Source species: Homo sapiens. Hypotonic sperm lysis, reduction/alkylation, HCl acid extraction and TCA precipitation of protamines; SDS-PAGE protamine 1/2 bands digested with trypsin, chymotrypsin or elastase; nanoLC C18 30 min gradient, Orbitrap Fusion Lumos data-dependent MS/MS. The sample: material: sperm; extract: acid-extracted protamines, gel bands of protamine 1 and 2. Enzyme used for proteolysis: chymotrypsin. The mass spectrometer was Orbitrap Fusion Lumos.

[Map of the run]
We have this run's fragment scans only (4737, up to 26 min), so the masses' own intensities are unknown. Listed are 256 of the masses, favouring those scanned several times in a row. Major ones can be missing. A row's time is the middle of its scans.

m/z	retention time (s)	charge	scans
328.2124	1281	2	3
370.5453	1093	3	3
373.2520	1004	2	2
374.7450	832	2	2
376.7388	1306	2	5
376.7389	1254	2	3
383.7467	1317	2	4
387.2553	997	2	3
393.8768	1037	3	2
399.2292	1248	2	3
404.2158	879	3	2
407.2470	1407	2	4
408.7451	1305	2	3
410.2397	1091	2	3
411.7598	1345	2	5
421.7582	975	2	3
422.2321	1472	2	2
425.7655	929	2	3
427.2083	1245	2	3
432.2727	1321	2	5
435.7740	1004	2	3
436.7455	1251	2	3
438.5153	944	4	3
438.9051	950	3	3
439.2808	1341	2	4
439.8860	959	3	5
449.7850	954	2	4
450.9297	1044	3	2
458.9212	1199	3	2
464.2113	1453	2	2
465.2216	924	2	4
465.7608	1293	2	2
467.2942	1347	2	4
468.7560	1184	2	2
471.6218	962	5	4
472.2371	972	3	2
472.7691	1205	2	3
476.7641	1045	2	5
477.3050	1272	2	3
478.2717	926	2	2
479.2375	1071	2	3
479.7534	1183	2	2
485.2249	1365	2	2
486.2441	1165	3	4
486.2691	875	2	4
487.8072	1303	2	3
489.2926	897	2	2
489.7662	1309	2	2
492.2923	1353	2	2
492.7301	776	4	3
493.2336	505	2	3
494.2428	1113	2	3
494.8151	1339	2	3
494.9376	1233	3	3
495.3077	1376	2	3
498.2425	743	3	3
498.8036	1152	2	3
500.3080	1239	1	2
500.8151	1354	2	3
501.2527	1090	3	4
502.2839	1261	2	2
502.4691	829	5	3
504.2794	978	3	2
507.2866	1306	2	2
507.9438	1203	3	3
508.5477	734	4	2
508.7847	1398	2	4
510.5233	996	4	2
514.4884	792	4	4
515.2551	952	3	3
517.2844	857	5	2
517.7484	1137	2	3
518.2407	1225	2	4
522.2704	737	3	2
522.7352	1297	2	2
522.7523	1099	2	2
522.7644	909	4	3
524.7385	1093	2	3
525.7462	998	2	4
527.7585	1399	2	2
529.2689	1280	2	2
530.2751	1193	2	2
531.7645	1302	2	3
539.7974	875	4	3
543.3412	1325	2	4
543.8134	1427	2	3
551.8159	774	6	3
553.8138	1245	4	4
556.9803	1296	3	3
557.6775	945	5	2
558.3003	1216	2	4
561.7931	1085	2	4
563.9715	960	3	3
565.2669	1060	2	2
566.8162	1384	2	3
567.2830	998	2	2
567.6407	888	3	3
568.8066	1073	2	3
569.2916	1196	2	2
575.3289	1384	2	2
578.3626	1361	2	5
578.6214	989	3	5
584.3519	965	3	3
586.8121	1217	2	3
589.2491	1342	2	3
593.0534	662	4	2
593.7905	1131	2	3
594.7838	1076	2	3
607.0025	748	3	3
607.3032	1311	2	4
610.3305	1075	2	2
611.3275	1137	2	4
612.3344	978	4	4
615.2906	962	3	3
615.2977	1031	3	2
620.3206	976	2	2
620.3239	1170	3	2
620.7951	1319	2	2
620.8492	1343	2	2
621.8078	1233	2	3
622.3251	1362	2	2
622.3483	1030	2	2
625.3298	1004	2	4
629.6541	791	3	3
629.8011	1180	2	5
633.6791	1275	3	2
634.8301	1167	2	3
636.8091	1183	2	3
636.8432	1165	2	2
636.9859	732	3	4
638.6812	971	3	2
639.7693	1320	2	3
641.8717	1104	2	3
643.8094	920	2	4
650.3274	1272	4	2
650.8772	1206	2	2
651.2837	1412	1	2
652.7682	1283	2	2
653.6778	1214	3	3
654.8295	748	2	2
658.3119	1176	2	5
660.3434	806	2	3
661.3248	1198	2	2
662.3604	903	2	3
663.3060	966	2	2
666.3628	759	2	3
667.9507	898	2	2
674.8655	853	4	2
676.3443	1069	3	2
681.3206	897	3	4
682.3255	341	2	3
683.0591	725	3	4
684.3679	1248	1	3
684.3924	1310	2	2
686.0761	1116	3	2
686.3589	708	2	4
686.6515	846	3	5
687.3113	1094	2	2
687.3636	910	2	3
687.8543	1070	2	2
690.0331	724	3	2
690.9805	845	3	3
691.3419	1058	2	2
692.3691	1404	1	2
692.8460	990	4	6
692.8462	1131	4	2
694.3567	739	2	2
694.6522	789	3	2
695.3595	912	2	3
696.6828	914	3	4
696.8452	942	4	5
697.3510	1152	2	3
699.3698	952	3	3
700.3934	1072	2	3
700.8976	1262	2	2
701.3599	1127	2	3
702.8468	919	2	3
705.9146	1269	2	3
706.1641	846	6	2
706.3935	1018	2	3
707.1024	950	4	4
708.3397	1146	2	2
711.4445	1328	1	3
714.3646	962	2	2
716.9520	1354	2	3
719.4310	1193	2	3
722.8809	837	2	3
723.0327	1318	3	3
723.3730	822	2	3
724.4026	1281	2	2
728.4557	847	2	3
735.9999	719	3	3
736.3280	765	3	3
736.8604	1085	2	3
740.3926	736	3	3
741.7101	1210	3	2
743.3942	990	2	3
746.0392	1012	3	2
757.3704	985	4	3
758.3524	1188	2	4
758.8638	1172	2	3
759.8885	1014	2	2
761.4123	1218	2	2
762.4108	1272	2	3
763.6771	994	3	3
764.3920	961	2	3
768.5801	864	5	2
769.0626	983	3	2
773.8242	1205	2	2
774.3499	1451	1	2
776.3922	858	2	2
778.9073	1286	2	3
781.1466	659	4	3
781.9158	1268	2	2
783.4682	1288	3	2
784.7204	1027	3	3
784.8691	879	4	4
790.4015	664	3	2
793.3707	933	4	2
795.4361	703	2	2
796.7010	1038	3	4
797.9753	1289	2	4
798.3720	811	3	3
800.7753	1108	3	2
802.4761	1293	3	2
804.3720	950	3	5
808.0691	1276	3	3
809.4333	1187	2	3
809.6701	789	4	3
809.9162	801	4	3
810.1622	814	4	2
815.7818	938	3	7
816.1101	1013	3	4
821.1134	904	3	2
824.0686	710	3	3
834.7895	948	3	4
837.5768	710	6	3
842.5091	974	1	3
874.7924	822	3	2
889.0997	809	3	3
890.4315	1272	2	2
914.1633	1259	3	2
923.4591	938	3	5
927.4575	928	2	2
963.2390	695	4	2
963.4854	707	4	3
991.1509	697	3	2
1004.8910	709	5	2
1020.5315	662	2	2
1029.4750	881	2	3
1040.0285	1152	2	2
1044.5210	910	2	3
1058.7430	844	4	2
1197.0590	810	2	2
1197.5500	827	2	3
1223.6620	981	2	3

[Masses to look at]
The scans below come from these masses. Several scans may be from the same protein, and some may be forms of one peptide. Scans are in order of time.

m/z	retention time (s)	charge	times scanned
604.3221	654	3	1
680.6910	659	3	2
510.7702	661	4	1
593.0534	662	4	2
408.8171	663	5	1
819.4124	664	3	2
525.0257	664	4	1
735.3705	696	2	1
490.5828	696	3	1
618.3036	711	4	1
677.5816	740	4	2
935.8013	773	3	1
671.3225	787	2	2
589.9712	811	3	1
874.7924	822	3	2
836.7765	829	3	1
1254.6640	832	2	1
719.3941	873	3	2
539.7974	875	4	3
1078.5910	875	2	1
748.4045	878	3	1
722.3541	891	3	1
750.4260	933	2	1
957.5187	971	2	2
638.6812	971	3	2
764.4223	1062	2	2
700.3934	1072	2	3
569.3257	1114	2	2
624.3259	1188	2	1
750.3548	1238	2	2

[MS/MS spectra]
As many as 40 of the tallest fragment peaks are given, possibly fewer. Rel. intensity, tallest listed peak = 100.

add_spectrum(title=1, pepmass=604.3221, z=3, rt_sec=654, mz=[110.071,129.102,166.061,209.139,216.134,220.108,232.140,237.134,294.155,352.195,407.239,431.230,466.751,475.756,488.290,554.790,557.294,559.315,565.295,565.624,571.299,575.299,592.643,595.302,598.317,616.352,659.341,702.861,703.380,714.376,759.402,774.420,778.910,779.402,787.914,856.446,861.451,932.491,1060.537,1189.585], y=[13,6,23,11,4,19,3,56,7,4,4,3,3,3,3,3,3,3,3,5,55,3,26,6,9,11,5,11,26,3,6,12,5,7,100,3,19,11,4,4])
Candidates, best first: {"VHGLSKEQASASGAQKGR": "high, 99%"}
Protein: Semenogelin-2 (SEMG2, Q02383)
Matched peaks: 110.07 H immonium, 209.14 a2, 216.13 internal SK, 232.14 y2, 237.13 b2, 294.16 b3, 352.20 y7++, 407.24 b4, 431.23 y9++, 466.75 y10++, 475.76 b9++, 488.29 y4, 554.79 b11++, 571.30 y17+++, 595.30 y12++, 616.35 y6, 659.34 y13++, 702.86 y14++, 703.38 y7, 759.40 y15++, 774.42 y8, 778.91 y16-H2O++, 779.40 y16-NH3++, 787.91 y16++, 856.45 y17++, 861.45 y9, 932.49 y10, 1060.54 y11, 1189.59 y12

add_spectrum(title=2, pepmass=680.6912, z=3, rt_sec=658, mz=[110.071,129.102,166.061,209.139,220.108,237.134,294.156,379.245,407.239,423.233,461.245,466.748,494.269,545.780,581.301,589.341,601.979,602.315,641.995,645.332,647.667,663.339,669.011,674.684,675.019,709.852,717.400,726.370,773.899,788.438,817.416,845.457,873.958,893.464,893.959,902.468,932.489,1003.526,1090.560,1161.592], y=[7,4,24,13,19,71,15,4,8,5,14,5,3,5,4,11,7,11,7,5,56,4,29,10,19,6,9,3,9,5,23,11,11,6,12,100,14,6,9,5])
Compared with scan 1, the neutral mass is about 229.11 Da heavier. Recurring here: that scan's b2, b3 and b4. Shifted by that mass, divided by the ion's charge: that scan's y2 to 461.25 (y4 here), y4 to 717.40 (y6 here), y6 to 845.46 (y8 here), y7 to 932.49 (y9 here), y7++ to 466.75 (y9++ here).
Candidates, best first: {"VHGLSKEQASASGAQKGRTQ": "high, 99%"}
Protein: Semenogelin-2 (SEMG2, Q02383)
Matched peaks: 110.07 H immonium, 209.14 a2, 237.13 b2, 294.16 b3, 379.25 a4, 407.24 b4, 423.23 y8++, 461.25 y4, 466.75 y9++, 494.27 b5, 545.78 y11++, 581.30 y12++, 589.34 y5, 601.98 y18+++, 602.32 y18+++ iso1, 645.33 y13++, 647.67 y19+++, 674.68 precursor-H2O+++, 675.02 precursor-NH3+++, 709.85 y14++, 717.40 y6, 726.37 b15++, 773.90 y15++, 788.44 y7, 817.42 y16++, 845.46 y8, 873.96 y17++, 893.46 y18-H2O++, 893.96 y18-NH3++, 902.47 y18++, 932.49 y9, 1003.53 y10, 1090.56 y11, 1161.59 y12

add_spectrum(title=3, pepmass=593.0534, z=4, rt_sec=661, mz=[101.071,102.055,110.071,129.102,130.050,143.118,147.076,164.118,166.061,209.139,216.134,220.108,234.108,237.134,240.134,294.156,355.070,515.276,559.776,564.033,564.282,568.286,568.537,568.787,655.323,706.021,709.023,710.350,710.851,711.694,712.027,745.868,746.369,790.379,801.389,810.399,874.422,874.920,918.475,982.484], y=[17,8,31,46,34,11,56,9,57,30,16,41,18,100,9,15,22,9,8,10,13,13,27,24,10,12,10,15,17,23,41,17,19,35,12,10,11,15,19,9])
Compared with scan 2, this peptide measures about 329.13 Da heavier. The peaks in common include that scan's b2 and b3. Shifted by that mass, divided by the ion's charge: that scan's y4 to 790.38 (y8 here), y5 to 918.48 (y9 here), y11++ to 710.35 (y15++ here), y12++ to 745.87 (y16++ here), y14++ to 874.42 (y18++ here).
Candidates, best first: {"VHGLSKEQASASGAQKGRTQGGSQ": "fairly high, 90%"}
Protein: Semenogelin-2 (SEMG2, Q02383)
Matched peaks: 101.07 Q immonium, 102.06 E immonium, 110.07 H immonium, 130.05 y1-NH3, 147.08 y1, 209.14 a2, 216.13 internal SK, 234.11 y2, 237.13 b2, 294.16 b3, 568.29 y23++++, 568.54 y23++++ iso1, 568.79 y23++++ iso2, 710.35 y15++, 710.85 y15++ iso1, 711.69 y22+++, 712.03 y22+++ iso1, 745.87 y16++, 746.37 y16++ iso1, 790.38 y8, 801.39 y17-NH3++, 874.42 y18++, 874.92 y18++ iso1, 918.48 y9

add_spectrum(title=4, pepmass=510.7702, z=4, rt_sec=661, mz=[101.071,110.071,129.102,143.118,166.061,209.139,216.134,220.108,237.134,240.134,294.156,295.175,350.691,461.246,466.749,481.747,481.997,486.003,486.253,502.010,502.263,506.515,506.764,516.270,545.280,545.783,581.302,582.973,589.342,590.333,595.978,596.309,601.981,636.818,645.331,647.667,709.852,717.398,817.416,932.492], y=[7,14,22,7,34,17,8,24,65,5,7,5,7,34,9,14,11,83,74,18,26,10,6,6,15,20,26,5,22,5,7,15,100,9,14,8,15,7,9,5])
The same neutral mass as scan 2, in a different charge state and at about the same time. Shared peaks include that scan's y9++, y11++, y12++, y13++, y14++, y16++, y18+++ and y19+++.
Candidates, best first: {"VHGLSKEQASASGAQKGRTQ": "high, 99%"}
Protein: Semenogelin-2 (SEMG2, Q02383)
Matched peaks: 101.07 Q immonium, 110.07 H immonium, 209.14 a2, 216.13 internal SK, 237.13 b2, 294.16 b3, 295.18 y5++, 350.69 y6-NH3++, 461.25 y4, 466.75 y9++, 486.00 y19++++, 486.25 y19++++ iso1, 502.26 y10++, 506.52 precursor-NH3++++, 506.76 precursor-NH3++++ iso1, 516.27 y15+++, 545.28 y16+++, 545.78 y11++, 581.30 y12++, 582.97 y17+++, 589.34 y5, 601.98 y18+++, 636.82 y13-NH3++, 645.33 y13++, 647.67 y19+++, 709.85 y14++, 717.40 y6, 817.42 y16++, 932.49 y9

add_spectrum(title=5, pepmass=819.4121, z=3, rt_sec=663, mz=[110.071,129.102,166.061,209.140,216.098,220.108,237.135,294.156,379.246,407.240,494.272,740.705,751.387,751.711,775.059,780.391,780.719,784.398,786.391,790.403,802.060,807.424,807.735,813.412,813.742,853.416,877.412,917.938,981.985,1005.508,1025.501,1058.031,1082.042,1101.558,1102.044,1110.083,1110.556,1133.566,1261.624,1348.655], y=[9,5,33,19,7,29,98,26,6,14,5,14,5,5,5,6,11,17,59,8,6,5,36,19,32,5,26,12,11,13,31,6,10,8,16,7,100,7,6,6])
Against scan 3, this peptide measures about 87.03 Da heavier. Shared peaks include scan 3's b2 and b3. Shifted by that mass, divided by the ion's charge: scan 3's y8 to 877.41 (y9 here), y9 to 1005.51 (y10 here), y18++ to 917.94 (y19++ here), y22+++ to 740.71 (y23+++ here).
Candidates, best first: {"VHGLSKEQASASGAQKGRTQGGSQS": "fairly high, 90%"}
Protein: Semenogelin-2 (SEMG2, Q02383)
Matched peaks: 110.07 H immonium, 209.14 a2, 216.10 y2-H2O, 237.14 b2, 294.16 b3, 379.25 a4, 407.24 b4, 494.27 b5, 740.71 y23+++, 786.39 y24+++, 813.41 precursor-H2O+++, 813.74 precursor-NH3+++, 853.42 y18++, 877.41 y9, 917.94 y19++, 981.99 y20++, 1005.51 y10, 1025.50 y21++, 1082.04 y22++, 1102.04 y23-NH3++, 1110.56 y23++, 1133.57 y11, 1261.62 y13, 1348.66 y14

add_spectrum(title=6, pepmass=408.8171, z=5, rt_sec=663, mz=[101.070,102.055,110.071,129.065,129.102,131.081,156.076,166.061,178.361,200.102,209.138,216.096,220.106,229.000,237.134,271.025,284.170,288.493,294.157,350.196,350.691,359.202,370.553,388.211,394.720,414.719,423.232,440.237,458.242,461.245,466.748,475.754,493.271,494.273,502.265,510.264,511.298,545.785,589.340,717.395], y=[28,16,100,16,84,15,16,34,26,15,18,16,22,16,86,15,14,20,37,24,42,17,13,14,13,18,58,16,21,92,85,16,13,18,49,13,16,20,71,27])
The same neutral mass as scan 4, in a different charge state and at about the same time. Shared peaks include scan 4's b2, b3, y4, y5, y6, y9++, y10++ and y11++.
Candidates, best first: {"VHGLSKEQASASGAQKGRTQ": "high, 99%"}
Protein: Semenogelin-2 (SEMG2, Q02383)
Matched peaks: 101.07 Q immonium, 102.06 E immonium, 110.07 H immonium, 129.07 y1-H2O, 200.10 internal QA, 209.14 a2, 216.10 internal ASG, 237.13 b2, 294.16 b3, 350.20 y6-H2O++, 350.69 y6-NH3++, 359.20 y6++, 394.72 y7++, 414.72 y8-NH3++, 423.23 y8++, 440.24 b8++, 461.25 y4, 466.75 y9++, 475.75 b9++, 494.27 b5, 502.27 y10++, 510.26 b10-H2O++, 545.79 y11++, 589.34 y5, 717.40 y6

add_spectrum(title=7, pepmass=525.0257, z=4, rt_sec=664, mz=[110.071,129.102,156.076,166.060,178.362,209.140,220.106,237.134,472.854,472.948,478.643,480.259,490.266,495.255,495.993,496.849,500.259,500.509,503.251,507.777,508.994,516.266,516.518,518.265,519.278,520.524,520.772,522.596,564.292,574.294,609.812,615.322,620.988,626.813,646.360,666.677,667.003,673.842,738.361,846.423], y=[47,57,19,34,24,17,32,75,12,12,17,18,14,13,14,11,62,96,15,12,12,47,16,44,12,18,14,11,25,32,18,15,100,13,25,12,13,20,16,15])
Compared with scan 2, the neutral mass is about 57.02 Da heavier. The peaks in common include scan 2's b2. Moved by the same mass, divided by the ion's charge: scan 2's y4 to 518.27 (y5 here), y5 to 646.36 (y6 here), y9++ to 495.26 (y10++ here), y11++ to 574.29 (y12++ here), y12++ to 609.81 (y13++ here).
Candidates, best first: {"VHGLSKEQASASGAQKGRTQG": "high, 99%"}
Protein: Semenogelin-2 (SEMG2, Q02383)
Matched peaks: 110.07 H immonium, 209.14 a2, 237.13 b2, 495.26 y10++, 500.26 y5-H2O, 518.27 y5, 519.28 b10++, 520.52 precursor-H2O++++, 520.77 precursor-NH3++++, 564.29 y17+++, 574.29 y12++, 609.81 y13++, 620.99 y19+++, 626.81 b13++, 646.36 y6, 666.68 y20+++, 673.84 y14++, 738.36 y15++

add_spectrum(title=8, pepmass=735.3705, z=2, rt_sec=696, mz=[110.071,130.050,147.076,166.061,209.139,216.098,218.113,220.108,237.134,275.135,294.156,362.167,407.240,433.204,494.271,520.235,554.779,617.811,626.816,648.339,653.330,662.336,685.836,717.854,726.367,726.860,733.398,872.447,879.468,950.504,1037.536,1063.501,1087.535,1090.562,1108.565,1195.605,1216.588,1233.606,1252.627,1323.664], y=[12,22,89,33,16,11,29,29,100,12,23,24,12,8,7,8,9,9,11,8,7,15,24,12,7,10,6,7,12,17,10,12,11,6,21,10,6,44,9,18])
Against scan 1, this peptide measures about 341.22 Da lighter. Shared peaks include that scan's b2, b3 and b4. Moved by the same mass: scan 1's y4 to 147.08 (y1 here), y6 to 275.14 (y3 here), y7 to 362.17 (y4 here), y8 to 433.20 (y5 here), y9 to 520.24 (y6 here).
Candidates, best first: {"VHGLSKEQASASGAQ": "high, 99%"}
Protein: Semenogelin-2 (SEMG2, Q02383)
Matched peaks: 110.07 H immonium, 130.05 y1-NH3, 147.08 y1, 209.14 a2, 216.10 internal ASG, 218.11 y2, 237.13 b2, 275.14 y3, 294.16 b3, 362.17 y4, 407.24 b4, 433.20 y5, 494.27 b5, 520.24 y6, 617.81 b13-H2O++, 626.82 b13++, 653.33 b14-H2O++, 662.34 b14++, 685.84 y14++, 726.37 precursor-H2O++, 726.86 precursor-NH3++, 733.40 b7-H2O, 879.47 b8, 950.50 b9, 1037.54 b10, 1063.50 y11, 1090.56 b11-H2O, 1108.57 b11, 1195.61 b12, 1216.59 y13-NH3, 1233.61 y13, 1252.63 b13, 1323.66 b14

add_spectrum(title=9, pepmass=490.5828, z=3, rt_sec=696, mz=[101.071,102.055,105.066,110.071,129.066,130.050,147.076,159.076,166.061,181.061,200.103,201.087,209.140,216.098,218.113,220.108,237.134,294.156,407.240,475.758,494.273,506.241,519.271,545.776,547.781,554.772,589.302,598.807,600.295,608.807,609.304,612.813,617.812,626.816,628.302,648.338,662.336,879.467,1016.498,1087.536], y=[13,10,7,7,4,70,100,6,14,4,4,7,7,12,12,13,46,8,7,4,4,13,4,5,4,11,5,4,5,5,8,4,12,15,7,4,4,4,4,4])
The same neutral mass as scan 8, at another charge and at about the same time. Shared peaks include that scan's b3, b4, b5, b8, b13++, b14++, y1 and y2.
Candidates, best first: {"VHGLSKEQASASGAQ": "high, 99%"}
Protein: Semenogelin-2 (SEMG2, Q02383)
Matched peaks: 101.07 Q immonium, 102.06 E immonium, 110.07 H immonium, 129.07 y1-H2O, 130.05 y1-NH3, 147.08 y1, 159.08 internal AS, 200.10 y2-H2O, 201.09 y2-NH3, 209.14 a2, 216.10 internal ASG, 218.11 y2, 237.13 b2, 294.16 b3, 407.24 b4, 475.76 b9++, 494.27 b5, 519.27 b10++, 589.30 b12-H2O++, 617.81 b13-H2O++, 626.82 b13++, 662.34 b14++, 879.47 b8

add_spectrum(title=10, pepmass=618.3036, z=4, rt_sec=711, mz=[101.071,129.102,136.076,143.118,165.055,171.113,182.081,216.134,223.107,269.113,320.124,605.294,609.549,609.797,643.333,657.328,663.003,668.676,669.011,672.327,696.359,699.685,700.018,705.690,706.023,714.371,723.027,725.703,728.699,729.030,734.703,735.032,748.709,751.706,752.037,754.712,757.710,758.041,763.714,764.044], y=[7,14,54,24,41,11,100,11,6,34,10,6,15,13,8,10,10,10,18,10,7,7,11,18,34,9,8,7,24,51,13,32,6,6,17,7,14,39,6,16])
Candidates, best first: {"GLSKEQASASGAQKGRTQGGSQSSY": "fairly high, 90%"}
Protein: Semenogelin-2 (SEMG2, Q02383)
Matched peaks: 101.07 Q immonium, 136.08 Y immonium, 143.12 a2, 171.11 b2, 182.08 y1, 269.11 y2, 643.33 b6, 663.00 b21+++, 696.36 b7-H2O, 705.69 b22+++, 706.02 b22+++ iso1, 714.37 b7, 734.70 b23+++, 735.03 b23+++ iso1, 763.71 b24+++, 764.04 b24+++ iso1

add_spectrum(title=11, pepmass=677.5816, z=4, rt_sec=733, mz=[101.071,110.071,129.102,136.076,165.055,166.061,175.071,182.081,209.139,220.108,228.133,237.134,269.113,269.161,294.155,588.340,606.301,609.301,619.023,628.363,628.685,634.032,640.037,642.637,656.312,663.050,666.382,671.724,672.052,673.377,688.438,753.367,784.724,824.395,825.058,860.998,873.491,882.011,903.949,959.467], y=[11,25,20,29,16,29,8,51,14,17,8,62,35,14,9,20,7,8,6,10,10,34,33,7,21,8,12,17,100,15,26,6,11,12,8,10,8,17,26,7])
Candidates, best first: {"VHGLSKEQASASGAQKGRTQ(+0.98)GGSQSSY": "very low, 15%", "VHGLSKEQASASGAQ(+0.98)KGRTQGGSQSSY": "very low, 15%", "VHGLSKEQ(+0.98)ASASGAQKGRTQGGSQSSY": "very low, 15%", "VHGLSKEQASASGAQKGRTQGGSQ(+0.98)SSY": "very low, 15%"}
Positional isomers that this scan does not fully resolve.
Protein: Semenogelin-2 (SEMG2, Q02383), if the peptide is right
Matched peaks (first sequence): 101.07 Q immonium, 110.07 H immonium, 136.08 Y immonium, 182.08 y1, 209.14 a2, 237.13 b2, 269.11 y2, 294.16 b3, 784.72 b24+++, 824.40 y25+++

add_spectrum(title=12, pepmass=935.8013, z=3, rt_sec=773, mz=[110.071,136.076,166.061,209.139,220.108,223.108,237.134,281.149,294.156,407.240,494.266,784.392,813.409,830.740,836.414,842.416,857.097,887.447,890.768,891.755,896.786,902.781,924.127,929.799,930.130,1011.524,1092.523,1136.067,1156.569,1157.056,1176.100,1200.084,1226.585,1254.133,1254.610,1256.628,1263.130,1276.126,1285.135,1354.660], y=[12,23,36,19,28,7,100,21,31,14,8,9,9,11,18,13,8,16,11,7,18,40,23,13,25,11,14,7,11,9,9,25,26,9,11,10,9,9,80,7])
Relative to scan 5, the neutral mass is about 349.17 Da heavier. Shared peaks include that scan's b2, b3, b4 and b5. Moved by the same mass, divided by the ion's charge: scan 5's y9 to 1226.59 (y12 here), y10 to 1354.66 (y13 here), y19++ to 1092.52 (y22++ here), y20++ to 1156.57 (y23++ here), y21++ to 1200.08 (y24++ here).
Candidates, best first: {"VHGLSKEQASASGAQKGRTQGGSQSSYV": "fairly high, 90%"}
Protein: Semenogelin-2 (SEMG2, Q02383)
Matched peaks: 110.07 H immonium, 136.08 Y immonium, 209.14 a2, 237.13 b2, 281.15 y2, 294.16 b3, 407.24 b4, 494.27 b5, 857.10 y26+++, 902.78 y27+++, 929.80 precursor-H2O+++, 930.13 precursor-NH3+++, 1011.52 b20++, 1092.52 y22++, 1156.57 y23++, 1176.10 b24++, 1200.08 y24++, 1226.59 y12, 1254.13 b26-H2O++, 1254.61 b26-NH3++, 1256.63 y25++, 1263.13 b26++, 1276.13 y26-H2O++, 1285.14 y26++, 1354.66 y13

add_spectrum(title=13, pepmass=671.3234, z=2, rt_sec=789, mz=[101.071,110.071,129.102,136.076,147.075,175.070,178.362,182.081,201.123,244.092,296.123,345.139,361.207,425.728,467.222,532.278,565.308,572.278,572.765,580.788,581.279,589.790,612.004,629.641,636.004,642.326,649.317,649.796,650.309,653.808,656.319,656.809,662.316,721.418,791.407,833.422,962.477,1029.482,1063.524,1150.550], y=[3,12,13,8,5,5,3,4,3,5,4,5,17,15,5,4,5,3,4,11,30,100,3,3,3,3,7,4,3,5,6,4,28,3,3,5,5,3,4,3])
Candidates, best first: {"SSSTEERRLNY": "high, 99%"}
Protein: Semenogelin-2 (SEMG2, Q02383)
Matched peaks: 136.08 Y immonium, 147.08 a2, 175.07 b2, 182.08 y1, 244.09 b3-H2O, 296.12 y2, 345.14 b4-H2O, 361.21 y5++, 425.73 y6++, 467.22 b8++, 565.31 y4, 572.28 b10-NH3++, 580.79 b10++, 662.32 precursor-H2O++, 721.42 y5, 833.42 y6-NH3, 962.48 y7-NH3, 1029.48 b9-NH3, 1063.52 y8-NH3, 1150.55 y9-NH3

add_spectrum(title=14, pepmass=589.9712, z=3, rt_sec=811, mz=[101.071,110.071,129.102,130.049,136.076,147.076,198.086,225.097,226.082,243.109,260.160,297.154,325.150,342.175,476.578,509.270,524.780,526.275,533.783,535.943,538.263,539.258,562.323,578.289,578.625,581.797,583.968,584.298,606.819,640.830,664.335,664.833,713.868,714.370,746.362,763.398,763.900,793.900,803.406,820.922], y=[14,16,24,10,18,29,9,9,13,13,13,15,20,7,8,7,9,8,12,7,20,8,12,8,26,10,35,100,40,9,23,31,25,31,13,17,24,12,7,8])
Candidates, best first: {"QNVVDVREEHSSKLQ": "high, 99%"}
Protein: Semenogelin-2 (SEMG2, Q02383)
Matched peaks: 101.07 a1, 110.07 H immonium, 130.05 y1-NH3, 147.08 y1, 225.10 b2-H2O, 226.08 b2-NH3, 243.11 b2, 260.16 y2, 325.15 b3-NH3, 342.18 b3, 509.27 y13+++, 538.26 b5-H2O, 562.32 y5, 583.97 precursor-H2O+++, 584.30 precursor-NH3+++, 606.82 y10++, 664.34 y11++, 664.83 y11++ iso1, 713.87 y12++, 714.37 y12++ iso1, 746.36 b13-NH3++, 763.40 y13++, 763.90 y13++ iso1

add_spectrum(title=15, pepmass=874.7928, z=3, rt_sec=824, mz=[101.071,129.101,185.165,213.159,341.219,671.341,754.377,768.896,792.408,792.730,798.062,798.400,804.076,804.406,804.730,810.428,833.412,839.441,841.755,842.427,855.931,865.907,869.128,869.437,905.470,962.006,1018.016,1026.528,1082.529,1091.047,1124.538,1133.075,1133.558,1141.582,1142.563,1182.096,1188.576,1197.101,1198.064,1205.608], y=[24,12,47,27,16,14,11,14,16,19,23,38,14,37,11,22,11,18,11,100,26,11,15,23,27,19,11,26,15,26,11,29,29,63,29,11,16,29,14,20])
Candidates, best first: {"VLQTEELVVNKQQRETKNSHQN": "fairly high, 90%"}
Protein: Semenogelin-2 (SEMG2, Q02383)
Matched peaks: 101.07 Q immonium, 185.17 a2, 213.16 b2, 341.22 b3, 804.08 y20+++, 804.41 y20+++ iso1, 855.93 y14++, 869.13 precursor-NH3+++, 905.47 y15++, 962.01 y16++, 1018.02 y17-NH3++, 1026.53 y17++, 1082.53 y18-NH3++, 1091.05 y18++, 1133.08 y19-NH3++, 1141.58 y19++, 1197.10 y20-NH3++, 1205.61 y20++

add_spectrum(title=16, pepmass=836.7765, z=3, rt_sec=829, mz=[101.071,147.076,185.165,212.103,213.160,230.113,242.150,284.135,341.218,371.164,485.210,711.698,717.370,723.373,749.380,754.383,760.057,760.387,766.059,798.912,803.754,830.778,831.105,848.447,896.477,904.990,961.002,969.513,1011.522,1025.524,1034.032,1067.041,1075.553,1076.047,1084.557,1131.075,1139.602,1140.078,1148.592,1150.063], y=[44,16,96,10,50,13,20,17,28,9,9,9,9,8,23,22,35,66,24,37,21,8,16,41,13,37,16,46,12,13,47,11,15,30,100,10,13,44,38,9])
Compared with scan 15, the neutral mass is about 114.05 Da lighter. Shared peaks include scan 15's b2 and b3. Shifted by that mass, divided by the ion's charge: that scan's y14++ to 798.91 (y13++ here), y15++ to 848.45 (y14++ here), y16++ to 904.99 (y15++ here), y17++ to 969.51 (y16++ here), y18++ to 1034.03 (y17++ here).
Candidates, best first: {"VLQTEELVVNKQQRETKNSHQ": "high, 99%"}
Protein: Semenogelin-2 (SEMG2, Q02383)
Matched peaks: 101.07 Q immonium, 147.08 y1, 185.17 a2, 212.10 internal QT-H2O, 213.16 b2, 230.11 internal QT, 242.15 internal LQ, 284.14 y2, 341.22 b3, 371.16 y3, 485.21 y4, 723.37 y18+++, 749.38 y12++, 766.06 y19+++, 798.91 y13++, 803.75 y20+++, 830.78 precursor-H2O+++, 831.11 precursor-NH3+++, 848.45 y14++, 896.48 y15-NH3++, 904.99 y15++, 961.00 y16-NH3++, 969.51 y16++, 1025.52 y17-NH3++, 1034.03 y17++, 1075.55 y18-H2O++, 1076.05 y18-NH3++, 1084.56 y18++, 1140.08 y19-NH3++, 1148.59 y19++

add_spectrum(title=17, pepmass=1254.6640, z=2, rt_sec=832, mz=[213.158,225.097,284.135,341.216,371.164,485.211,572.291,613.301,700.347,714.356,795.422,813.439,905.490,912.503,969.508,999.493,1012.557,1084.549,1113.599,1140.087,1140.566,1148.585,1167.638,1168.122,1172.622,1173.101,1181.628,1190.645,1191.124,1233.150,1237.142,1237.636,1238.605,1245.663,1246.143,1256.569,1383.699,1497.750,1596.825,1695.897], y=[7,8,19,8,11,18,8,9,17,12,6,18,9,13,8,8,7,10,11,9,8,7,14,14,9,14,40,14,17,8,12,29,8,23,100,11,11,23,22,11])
The same neutral mass as scan 16, at another charge and at about the same time. Shared peaks include scan 16's b2, b3, y2, y3, y4, y16++, y18++ and y19++.
Candidates, best first: {"VLQTEELVVNKQQRETKNSHQ": "high, 99%"}
Protein: Semenogelin-2 (SEMG2, Q02383)
Matched peaks: 213.16 b2, 225.10 internal SH, 284.14 y2, 341.22 b3, 371.16 y3, 485.21 y4, 613.30 y5, 700.35 b6, 714.36 y6, 795.42 b7-H2O, 813.44 b7, 912.50 b8, 969.51 y16++, 999.49 y8, 1012.56 b17++, 1084.55 y18++, 1140.09 y19-NH3++, 1148.59 y19++, 1172.62 b20-H2O++, 1173.10 b20-NH3++, 1181.63 b20++, 1238.61 y10-NH3, 1245.66 precursor-H2O++, 1246.14 precursor-NH3++, 1383.70 y11, 1497.75 y12, 1596.83 y13, 1695.90 y14

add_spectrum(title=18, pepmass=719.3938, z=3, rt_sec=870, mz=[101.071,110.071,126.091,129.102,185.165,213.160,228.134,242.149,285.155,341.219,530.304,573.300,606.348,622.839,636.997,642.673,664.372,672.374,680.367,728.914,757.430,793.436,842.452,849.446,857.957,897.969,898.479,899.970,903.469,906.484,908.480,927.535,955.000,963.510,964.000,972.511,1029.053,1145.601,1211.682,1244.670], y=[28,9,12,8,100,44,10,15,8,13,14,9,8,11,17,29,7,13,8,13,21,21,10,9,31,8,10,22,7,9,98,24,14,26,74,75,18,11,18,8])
Relative to scan 16, this peptide measures about 352.15 Da lighter. Shared peaks include scan 16's b2 and b3. Moved by the same mass, divided by the ion's charge: that scan's y12++ to 573.30 (y9++ here), y13++ to 622.84 (y10++ here), y14++ to 672.37 (y11++ here), y15++ to 728.91 (y12++ here), y16++ to 793.44 (y13++ here).
Candidates, best first: {"VLQTEELVVNKQQRETKN": "high, 99%"}
Protein: Semenogelin-2 (SEMG2, Q02383)
Matched peaks: 101.07 Q immonium, 185.17 a2, 213.16 b2, 242.15 internal LQ, 341.22 b3, 573.30 y9++, 622.84 y10++, 672.37 y11++, 728.91 y12++, 793.44 y13++, 849.45 y14-NH3++, 857.96 y14++, 899.97 y15-NH3++, 903.47 y7, 908.48 y15++, 963.51 y16-H2O++, 964.00 y16-NH3++, 972.51 y16++, 1029.05 y17++, 1145.60 y9, 1244.67 y10

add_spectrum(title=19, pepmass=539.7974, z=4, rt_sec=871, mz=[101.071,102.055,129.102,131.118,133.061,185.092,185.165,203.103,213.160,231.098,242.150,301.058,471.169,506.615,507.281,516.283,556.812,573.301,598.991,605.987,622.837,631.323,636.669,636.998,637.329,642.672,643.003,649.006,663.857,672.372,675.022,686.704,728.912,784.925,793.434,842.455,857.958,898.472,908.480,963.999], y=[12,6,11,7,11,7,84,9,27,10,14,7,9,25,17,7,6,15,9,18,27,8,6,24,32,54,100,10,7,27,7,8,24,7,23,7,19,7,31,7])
The same neutral mass as scan 18, in a different charge state and at about the same time. Shared peaks include scan 18's b2, y9++, y10++, y11++, y12++, y13++, y14++ and y15++.
Candidates, best first: {"VLQTEELVVNKQQRETKN": "high, 99%"}
Protein: Semenogelin-2 (SEMG2, Q02383)
Matched peaks: 101.07 Q immonium, 102.06 E immonium, 133.06 y1, 185.17 a2, 203.10 internal TE-CO, 213.16 b2, 231.10 internal TE, 242.15 internal LQ, 507.28 y8-H2O++, 516.28 y8++, 573.30 y9++, 598.99 b15+++, 605.99 y15+++, 622.84 y10++, 663.86 y11-NH3++, 672.37 y11++, 728.91 y12++, 784.93 y13-NH3++, 793.43 y13++, 857.96 y14++, 908.48 y15++, 964.00 y16-NH3++

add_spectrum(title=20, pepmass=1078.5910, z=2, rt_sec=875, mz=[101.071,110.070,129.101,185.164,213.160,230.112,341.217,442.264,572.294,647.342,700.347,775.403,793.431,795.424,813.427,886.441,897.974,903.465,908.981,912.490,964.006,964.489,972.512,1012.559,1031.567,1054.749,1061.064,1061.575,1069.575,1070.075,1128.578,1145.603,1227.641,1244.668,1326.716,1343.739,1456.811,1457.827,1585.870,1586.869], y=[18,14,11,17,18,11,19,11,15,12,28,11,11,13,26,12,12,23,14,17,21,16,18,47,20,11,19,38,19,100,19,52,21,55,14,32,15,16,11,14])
The same neutral mass as scan 18, in a different charge state and at about the same time. The peaks in common include that scan's b2, b3, y7, y9, y10, y13++ and y16++.
Candidates, best first: {"VLQTEELVVNKQQRETKN": "high, 99%"}
Protein: Semenogelin-2 (SEMG2, Q02383)
Matched peaks: 101.07 Q immonium, 185.16 a2, 213.16 b2, 230.11 internal QT, 341.22 b3, 442.26 b4, 647.34 y5, 700.35 b6, 775.40 y6, 793.43 y13++, 795.42 b7-H2O, 813.43 b7, 886.44 y7-NH3, 897.97 b15++, 903.47 y7, 912.49 b8, 964.01 y16-NH3++, 972.51 y16++, 1012.56 b17++, 1031.57 y8, 1069.58 precursor-H2O++, 1070.08 precursor-NH3++, 1128.58 y9-NH3, 1145.60 y9, 1227.64 y10-NH3, 1244.67 y10, 1326.72 y11-NH3, 1343.74 y11, 1456.81 y12, 1457.83 y12 iso1, 1585.87 y13, 1586.87 y13 iso1

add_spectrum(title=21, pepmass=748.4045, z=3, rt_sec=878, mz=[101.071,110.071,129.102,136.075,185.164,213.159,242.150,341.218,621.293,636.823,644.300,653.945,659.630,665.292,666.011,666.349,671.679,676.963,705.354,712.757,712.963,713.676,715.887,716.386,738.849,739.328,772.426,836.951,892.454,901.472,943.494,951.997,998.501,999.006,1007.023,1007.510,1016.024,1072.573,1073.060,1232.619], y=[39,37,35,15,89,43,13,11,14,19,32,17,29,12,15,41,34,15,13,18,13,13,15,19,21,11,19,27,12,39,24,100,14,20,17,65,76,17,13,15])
Relative to scan 20, this peptide measures about 87.02 Da heavier. Shared peaks include that scan's b2 and b3. Moved by the same mass, divided by the ion's charge: scan 20's y9 to 1232.62 (y10 here), y13++ to 836.95 (y14++ here), y16++ to 1016.02 (y17++ here).
Candidates, best first: {"VLQTEELVVNKQQRETKNS": "high, 99%"}
Protein: Semenogelin-2 (SEMG2, Q02383)
Matched peaks: 101.07 Q immonium, 185.16 a2, 213.16 b2, 242.15 internal LQ, 341.22 b3, 666.35 y11++, 715.89 y12++, 716.39 y12++ iso1, 772.43 y13++, 836.95 y14++, 901.47 y15++, 952.00 y16++, 1007.02 y17-H2O++, 1007.51 y17-NH3++, 1016.02 y17++, 1072.57 y18++, 1232.62 y10

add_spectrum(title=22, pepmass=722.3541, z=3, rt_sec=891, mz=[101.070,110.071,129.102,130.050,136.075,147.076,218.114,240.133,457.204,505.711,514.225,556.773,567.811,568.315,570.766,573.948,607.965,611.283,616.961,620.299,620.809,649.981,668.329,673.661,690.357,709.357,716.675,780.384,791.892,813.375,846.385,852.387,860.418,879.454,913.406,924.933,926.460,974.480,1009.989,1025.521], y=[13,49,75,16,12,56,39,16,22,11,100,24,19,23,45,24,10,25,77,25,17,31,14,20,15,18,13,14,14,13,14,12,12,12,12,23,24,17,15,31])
Candidates, best first: {"KQESSESHNIVITEHEVAQ": "high, 99%"}
Protein: Semenogelin-2 (SEMG2, Q02383)
Matched peaks: 101.07 Q immonium, 110.07 H immonium, 130.05 y1-NH3, 147.08 y1, 218.11 y2, 240.13 b2-NH3, 457.20 b8++, 505.71 b9-NH3++, 514.23 b9++, 570.77 b10++, 620.30 b11++, 668.33 b12-NH3++, 716.68 precursor-NH3+++, 791.89 b14++, 813.38 y7, 860.42 b15++, 913.41 b8, 924.93 b16++, 926.46 y8, 974.48 b17++, 1009.99 b18++, 1025.52 y9

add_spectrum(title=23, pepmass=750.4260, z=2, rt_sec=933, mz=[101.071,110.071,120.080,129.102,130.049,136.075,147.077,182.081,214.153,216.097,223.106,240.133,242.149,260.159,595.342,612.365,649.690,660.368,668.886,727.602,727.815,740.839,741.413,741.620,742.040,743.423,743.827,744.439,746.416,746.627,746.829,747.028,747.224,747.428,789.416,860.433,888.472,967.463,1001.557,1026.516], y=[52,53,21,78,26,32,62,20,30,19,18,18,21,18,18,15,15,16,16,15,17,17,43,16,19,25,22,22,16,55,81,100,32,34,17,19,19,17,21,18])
Candidates, best first: {"QIEKLVEGKSQIQ": "high, 99%"}
Protein: Semenogelin-2 (SEMG2, Q02383)
Matched peaks: 101.07 a1, 130.05 y1-NH3, 147.08 y1, 214.15 a2, 242.15 b2, 260.16 y2, 595.34 b5-NH3, 612.37 b5, 660.37 y6, 668.89 b12-NH3++, 741.41 precursor-H2O++, 789.42 y7, 888.47 y8, 1001.56 y9

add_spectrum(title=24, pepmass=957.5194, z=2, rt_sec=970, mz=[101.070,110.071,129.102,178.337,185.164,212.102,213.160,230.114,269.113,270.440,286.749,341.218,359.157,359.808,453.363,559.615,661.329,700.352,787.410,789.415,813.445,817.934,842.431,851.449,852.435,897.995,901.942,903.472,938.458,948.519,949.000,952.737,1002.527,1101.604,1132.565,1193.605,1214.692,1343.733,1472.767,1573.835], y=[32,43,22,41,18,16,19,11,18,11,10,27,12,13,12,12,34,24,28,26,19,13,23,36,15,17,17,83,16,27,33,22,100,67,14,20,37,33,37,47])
Compared with scan 18, this peptide measures about 242.14 Da lighter. Shared peaks include scan 18's b2 and b3. Shifted by that mass, divided by the ion's charge: that scan's y7 to 661.33 (y5 here), y9 to 903.47 (y7 here), y10 to 1002.53 (y8 here), y15++ to 787.41 (y13++ here), y16++ to 851.45 (y14++ here).
Candidates, best first: {"VLQTEELVVNKQQRET": "high, 99%"}
Protein: Semenogelin-2 (SEMG2, Q02383)
Matched peaks: 101.07 Q immonium, 185.16 a2, 212.10 internal QT-H2O, 213.16 b2, 230.11 internal QT, 341.22 b3, 359.16 internal QTE, 661.33 y5, 700.35 b6, 787.41 y13++, 789.42 y6, 813.45 b7, 842.43 y14-H2O++, 851.45 y14++, 898.00 b15++, 903.47 y7, 948.52 precursor-H2O++, 949.00 precursor-NH3++, 1002.53 y8, 1101.60 y9, 1214.69 y10, 1343.73 y11, 1472.77 y12, 1573.84 y13

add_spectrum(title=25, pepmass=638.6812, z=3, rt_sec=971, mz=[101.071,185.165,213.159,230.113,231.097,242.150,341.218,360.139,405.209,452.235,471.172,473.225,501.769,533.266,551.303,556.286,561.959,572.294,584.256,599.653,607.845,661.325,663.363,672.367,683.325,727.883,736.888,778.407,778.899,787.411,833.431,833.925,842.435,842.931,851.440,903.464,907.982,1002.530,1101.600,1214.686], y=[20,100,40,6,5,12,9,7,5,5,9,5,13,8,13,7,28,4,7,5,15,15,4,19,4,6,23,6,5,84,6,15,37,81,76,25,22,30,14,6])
Same neutral mass as scan 24, in a different charge state and at about the same time. Recurring here: scan 24's b3, y5, y7, y8, y9, y10, y13++ and y14++.
Candidates, best first: {"VLQTEELVVNKQQRET": "high, 99%"}
Protein: Semenogelin-2 (SEMG2, Q02383)
Matched peaks: 101.07 Q immonium, 185.17 a2, 213.16 b2, 230.11 internal QT, 231.10 y2-H2O, 242.15 internal LQ, 341.22 b3, 360.14 internal TEE, 405.21 y3, 452.24 y7++, 473.23 internal TEEL, 501.77 y8++, 533.27 y4, 551.30 y9++, 607.85 y10++, 661.33 y5, 663.36 y11-H2O++, 672.37 y11++, 683.33 b6-NH3, 727.88 y12-H2O++, 736.89 y12++, 778.41 y13-H2O++, 778.90 y13-NH3++, 787.41 y13++, 842.44 y14-H2O++, 842.93 y14-NH3++, 851.44 y14++, 903.46 y7, 907.98 y15++, 1002.53 y8, 1101.60 y9, 1214.69 y10

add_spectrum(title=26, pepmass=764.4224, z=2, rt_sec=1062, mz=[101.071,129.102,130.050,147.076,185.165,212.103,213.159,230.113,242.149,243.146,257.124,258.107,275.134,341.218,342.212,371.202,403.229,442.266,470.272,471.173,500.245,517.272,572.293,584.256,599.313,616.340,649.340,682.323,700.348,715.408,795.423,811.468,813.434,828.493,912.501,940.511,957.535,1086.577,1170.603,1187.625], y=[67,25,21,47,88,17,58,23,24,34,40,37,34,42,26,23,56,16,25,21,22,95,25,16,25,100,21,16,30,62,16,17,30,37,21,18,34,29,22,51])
Against scan 25, the neutral mass is about 386.19 Da lighter. The peaks in common include scan 25's b2 and b3. Moved by the same mass: that scan's y4 to 147.08 (y1 here), y5 to 275.13 (y2 here), y7 to 517.27 (y4 here), y8 to 616.34 (y5 here), y9 to 715.41 (y6 here).
Candidates, best first: {"VLQTEELVVNKQQ": "high, 99%"}
Protein: Semenogelin-2 (SEMG2, Q02383)
Matched peaks: 101.07 Q immonium, 130.05 y1-NH3, 147.08 y1, 185.17 a2, 212.10 internal QT-H2O, 213.16 b2, 230.11 internal QT, 242.15 internal LQ, 243.15 internal NK, 257.12 y2-H2O, 258.11 y2-NH3, 275.13 y2, 341.22 b3, 342.21 internal VNK, 371.20 internal NKQ, 403.23 y3, 442.27 b4, 470.27 internal VNKQ, 500.25 y4-NH3, 517.27 y4, 599.31 y5-NH3, 616.34 y5, 649.34 y11-H2O++, 700.35 b6, 715.41 y6, 795.42 b7-H2O, 811.47 y7-NH3, 813.43 b7, 828.49 y7, 912.50 b8, 940.51 y8-NH3, 957.54 y8, 1086.58 y9, 1170.60 y10-NH3, 1187.63 y10

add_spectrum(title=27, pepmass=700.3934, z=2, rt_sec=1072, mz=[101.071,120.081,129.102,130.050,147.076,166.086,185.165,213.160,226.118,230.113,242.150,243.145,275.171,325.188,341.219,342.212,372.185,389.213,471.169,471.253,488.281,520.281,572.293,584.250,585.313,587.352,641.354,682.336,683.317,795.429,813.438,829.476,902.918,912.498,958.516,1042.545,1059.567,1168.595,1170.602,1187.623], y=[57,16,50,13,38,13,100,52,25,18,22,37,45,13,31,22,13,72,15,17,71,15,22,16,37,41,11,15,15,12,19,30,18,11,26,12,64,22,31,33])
Relative to scan 26, the neutral mass is about 128.06 Da lighter. Shared peaks include that scan's b2, b3, b7, b8 and y1. Shifted by that mass: that scan's y3 to 275.17 (y2 here), y4 to 389.21 (y3 here), y5 to 488.28 (y4 here), y6 to 587.35 (y5 here), y8 to 829.48 (y7 here).
Candidates, best first: {"VLQTEELVVNKQ": "high, 99%"}
Protein: Semenogelin-2 (SEMG2, Q02383)
Matched peaks: 101.07 Q immonium, 130.05 y1-NH3, 147.08 y1, 185.17 a2, 213.16 b2, 230.11 internal QT, 242.15 internal LQ, 243.15 internal NK, 275.17 y2, 341.22 b3, 342.21 internal VNK, 372.19 y3-NH3, 389.21 y3, 471.25 y4-NH3, 488.28 y4, 585.31 y10-H2O++, 587.35 y5, 682.34 b6-H2O, 683.32 b6-NH3, 795.43 b7-H2O, 813.44 b7, 829.48 y7, 912.50 b8, 958.52 y8, 1042.55 y9-NH3, 1059.57 y9, 1170.60 y10-NH3, 1187.62 y10

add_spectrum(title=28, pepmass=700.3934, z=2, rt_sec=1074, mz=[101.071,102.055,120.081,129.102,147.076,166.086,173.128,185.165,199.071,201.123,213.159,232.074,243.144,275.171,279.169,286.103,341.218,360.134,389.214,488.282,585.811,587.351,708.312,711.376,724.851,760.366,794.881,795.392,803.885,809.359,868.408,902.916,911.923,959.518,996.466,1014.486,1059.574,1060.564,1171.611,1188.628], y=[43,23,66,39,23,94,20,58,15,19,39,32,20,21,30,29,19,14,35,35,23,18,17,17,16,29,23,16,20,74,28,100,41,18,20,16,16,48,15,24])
The same precursor as scan 27 and at about the same time. Recurring here: that scan's b2, b3, y1, y2, y3, y4, y5 and y9.
Candidates, best first: {"VLQTEELVVNKQ": "high, 99%"}
Protein: Semenogelin-2 (SEMG2, Q02383)
Matched peaks: 101.07 Q immonium, 102.06 E immonium, 147.08 y1, 185.17 a2, 213.16 b2, 275.17 y2, 341.22 b3, 389.21 y3, 488.28 y4, 587.35 y5, 1059.57 y9

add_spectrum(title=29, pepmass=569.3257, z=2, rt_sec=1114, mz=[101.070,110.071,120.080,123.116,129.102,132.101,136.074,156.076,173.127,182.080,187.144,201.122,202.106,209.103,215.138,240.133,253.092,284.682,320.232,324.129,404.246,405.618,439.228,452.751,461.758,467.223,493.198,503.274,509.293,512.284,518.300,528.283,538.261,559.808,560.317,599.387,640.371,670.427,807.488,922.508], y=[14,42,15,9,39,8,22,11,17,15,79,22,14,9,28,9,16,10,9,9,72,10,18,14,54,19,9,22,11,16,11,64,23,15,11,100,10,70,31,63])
Candidates, best first: {"TLDHAPRITL at M+1": "high, 99%"}
Protein: Titin (TTN, Q8WZ42)
Matched peaks: 110.07 H immonium, 132.10 y1, 187.14 a2, 209.10 internal HA, 215.14 b2, 253.09 internal DH, 324.13 internal DHA, 404.25 y7++, 439.23 a4, 452.75 b8++, 461.76 y8++, 467.22 b4, 503.27 b9++, 509.29 y9-H2O++, 518.30 y9++, 538.26 b5, 560.32 precursor-NH3++, 599.39 y5, 670.43 y6, 807.49 y7, 922.51 y8

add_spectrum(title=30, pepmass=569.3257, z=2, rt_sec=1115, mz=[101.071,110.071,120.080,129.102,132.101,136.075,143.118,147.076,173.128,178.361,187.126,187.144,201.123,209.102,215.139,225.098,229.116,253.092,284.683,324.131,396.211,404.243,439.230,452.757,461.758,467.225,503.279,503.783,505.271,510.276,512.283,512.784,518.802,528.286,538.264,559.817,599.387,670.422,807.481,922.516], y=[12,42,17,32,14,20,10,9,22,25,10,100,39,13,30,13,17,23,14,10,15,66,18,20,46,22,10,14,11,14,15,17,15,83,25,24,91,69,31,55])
Candidates, best first: {"TLDHAPRITL at M+1": "high, 99%"}
Protein: Titin (TTN, Q8WZ42)
Matched peaks: 110.07 H immonium, 132.10 y1, 187.14 a2, 201.12 internal LD-CO, 209.10 internal HA, 215.14 b2, 225.10 internal DH-CO, 229.12 internal LD, 253.09 internal DH, 324.13 internal DHA, 396.21 b7++, 404.24 y7++, 439.23 a4, 452.76 b8++, 461.76 y8++, 467.23 b4, 503.28 b9++, 503.78 b9++ iso1, 538.26 b5, 559.82 precursor-H2O++, 599.39 y5, 670.42 y6, 807.48 y7, 922.52 y8

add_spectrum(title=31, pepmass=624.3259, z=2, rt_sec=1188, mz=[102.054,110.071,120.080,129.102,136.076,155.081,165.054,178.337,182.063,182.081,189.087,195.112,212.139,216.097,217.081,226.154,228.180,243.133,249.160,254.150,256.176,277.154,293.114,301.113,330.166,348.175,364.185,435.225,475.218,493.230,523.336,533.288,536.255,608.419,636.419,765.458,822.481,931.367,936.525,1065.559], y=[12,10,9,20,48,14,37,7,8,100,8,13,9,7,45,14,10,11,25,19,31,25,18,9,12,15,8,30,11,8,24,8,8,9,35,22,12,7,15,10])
Candidates, best first: {"RVPGLIEGNEY at M+1": "high, 99%"}
Protein: Titin (TTN, Q8WZ42)
Matched peaks: 102.05 E immonium, 136.08 Y immonium, 155.08 internal PG, 182.08 y1, 228.18 a2, 243.13 internal IE, 254.15 internal VPG, 256.18 b2, 293.11 y2-H2O, 301.11 internal EGN, 523.34 b5, 533.29 b10++, 608.42 a6, 636.42 b6, 765.46 b7, 822.48 b8, 936.53 b9, 1065.56 b10

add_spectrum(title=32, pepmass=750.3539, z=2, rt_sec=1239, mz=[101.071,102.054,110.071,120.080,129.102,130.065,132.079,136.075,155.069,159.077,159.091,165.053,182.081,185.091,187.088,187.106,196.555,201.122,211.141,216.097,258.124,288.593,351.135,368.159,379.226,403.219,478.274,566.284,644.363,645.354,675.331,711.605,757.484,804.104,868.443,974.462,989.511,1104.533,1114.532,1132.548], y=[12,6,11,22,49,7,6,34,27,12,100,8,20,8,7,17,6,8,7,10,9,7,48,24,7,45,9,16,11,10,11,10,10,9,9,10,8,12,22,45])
Candidates, best first: {"KIDSTVSQDSAWY": "fairly high, 90%"}
Protein: Titin (TTN, Q8WZ42)
Matched peaks: 101.07 Q immonium, 136.08 Y immonium, 159.09 W immonium, 182.08 y1, 368.16 y2, 644.36 b6, 974.46 b9, 1114.53 b11-H2O, 1132.55 b11

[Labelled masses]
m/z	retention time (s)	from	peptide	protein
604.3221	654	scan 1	VHGLSKEQASASGAQKGR	SEMG2
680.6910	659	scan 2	VHGLSKEQASASGAQKGRTQ	SEMG2
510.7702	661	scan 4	VHGLSKEQASASGAQKGRTQ	SEMG2
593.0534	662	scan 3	VHGLSKEQASASGAQKGRTQGGSQ	SEMG2
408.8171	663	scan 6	VHGLSKEQASASGAQKGRTQ	SEMG2
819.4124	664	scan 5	VHGLSKEQASASGAQKGRTQGGSQS	SEMG2
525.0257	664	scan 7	VHGLSKEQASASGAQKGRTQG	SEMG2
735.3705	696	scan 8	VHGLSKEQASASGAQ	SEMG2
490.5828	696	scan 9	VHGLSKEQASASGAQ	SEMG2
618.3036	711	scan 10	GLSKEQASASGAQKGRTQGGSQSSY	SEMG2
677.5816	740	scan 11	VHGLSKEQASASGAQKGRTQ(+0.98)GGSQSSY (only a guess)	SEMG2, if the peptide is right
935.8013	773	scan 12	VHGLSKEQASASGAQKGRTQGGSQSSYV	SEMG2
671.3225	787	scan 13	SSSTEERRLNY	SEMG2
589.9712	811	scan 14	QNVVDVREEHSSKLQ	SEMG2
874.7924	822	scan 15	VLQTEELVVNKQQRETKNSHQN	SEMG2
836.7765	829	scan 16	VLQTEELVVNKQQRETKNSHQ	SEMG2
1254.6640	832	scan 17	VLQTEELVVNKQQRETKNSHQ	SEMG2
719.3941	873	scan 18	VLQTEELVVNKQQRETKN	SEMG2
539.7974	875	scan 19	VLQTEELVVNKQQRETKN	SEMG2
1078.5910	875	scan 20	VLQTEELVVNKQQRETKN	SEMG2
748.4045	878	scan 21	VLQTEELVVNKQQRETKNS	SEMG2
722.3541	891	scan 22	KQESSESHNIVITEHEVAQ	SEMG2
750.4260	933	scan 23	QIEKLVEGKSQIQ	SEMG2
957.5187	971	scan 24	VLQTEELVVNKQQRET	SEMG2
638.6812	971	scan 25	VLQTEELVVNKQQRET	SEMG2
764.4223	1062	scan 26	VLQTEELVVNKQQ	SEMG2
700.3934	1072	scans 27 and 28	VLQTEELVVNKQ	SEMG2
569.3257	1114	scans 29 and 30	TLDHAPRITL at M+1	TTN
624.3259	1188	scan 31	RVPGLIEGNEY at M+1	TTN
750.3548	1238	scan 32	KIDSTVSQDSAWY	TTN

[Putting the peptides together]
- Scans 1, 2, 3, 4, 5, 6, 7, 8, 9, 10, 12, 13, 14, 15, 16, 17, 18, 19, 20, 21, 22, 23, 24, 25, 26, 27 and 28: 19 peptides of Semenogelin-2 (SEMG2, Q02383). These scans cover residues 168-216, 221-235, 470-480, 497-509 and 547-565 of its 582 residues. Scan 11 may belong here too.
- Scans 29, 30, 31 and 32: 3 peptides of Titin (TTN, Q8WZ42). These scans cover residues 1616-1628, 18792-18802 and 33296-33305 of its 34350 residues.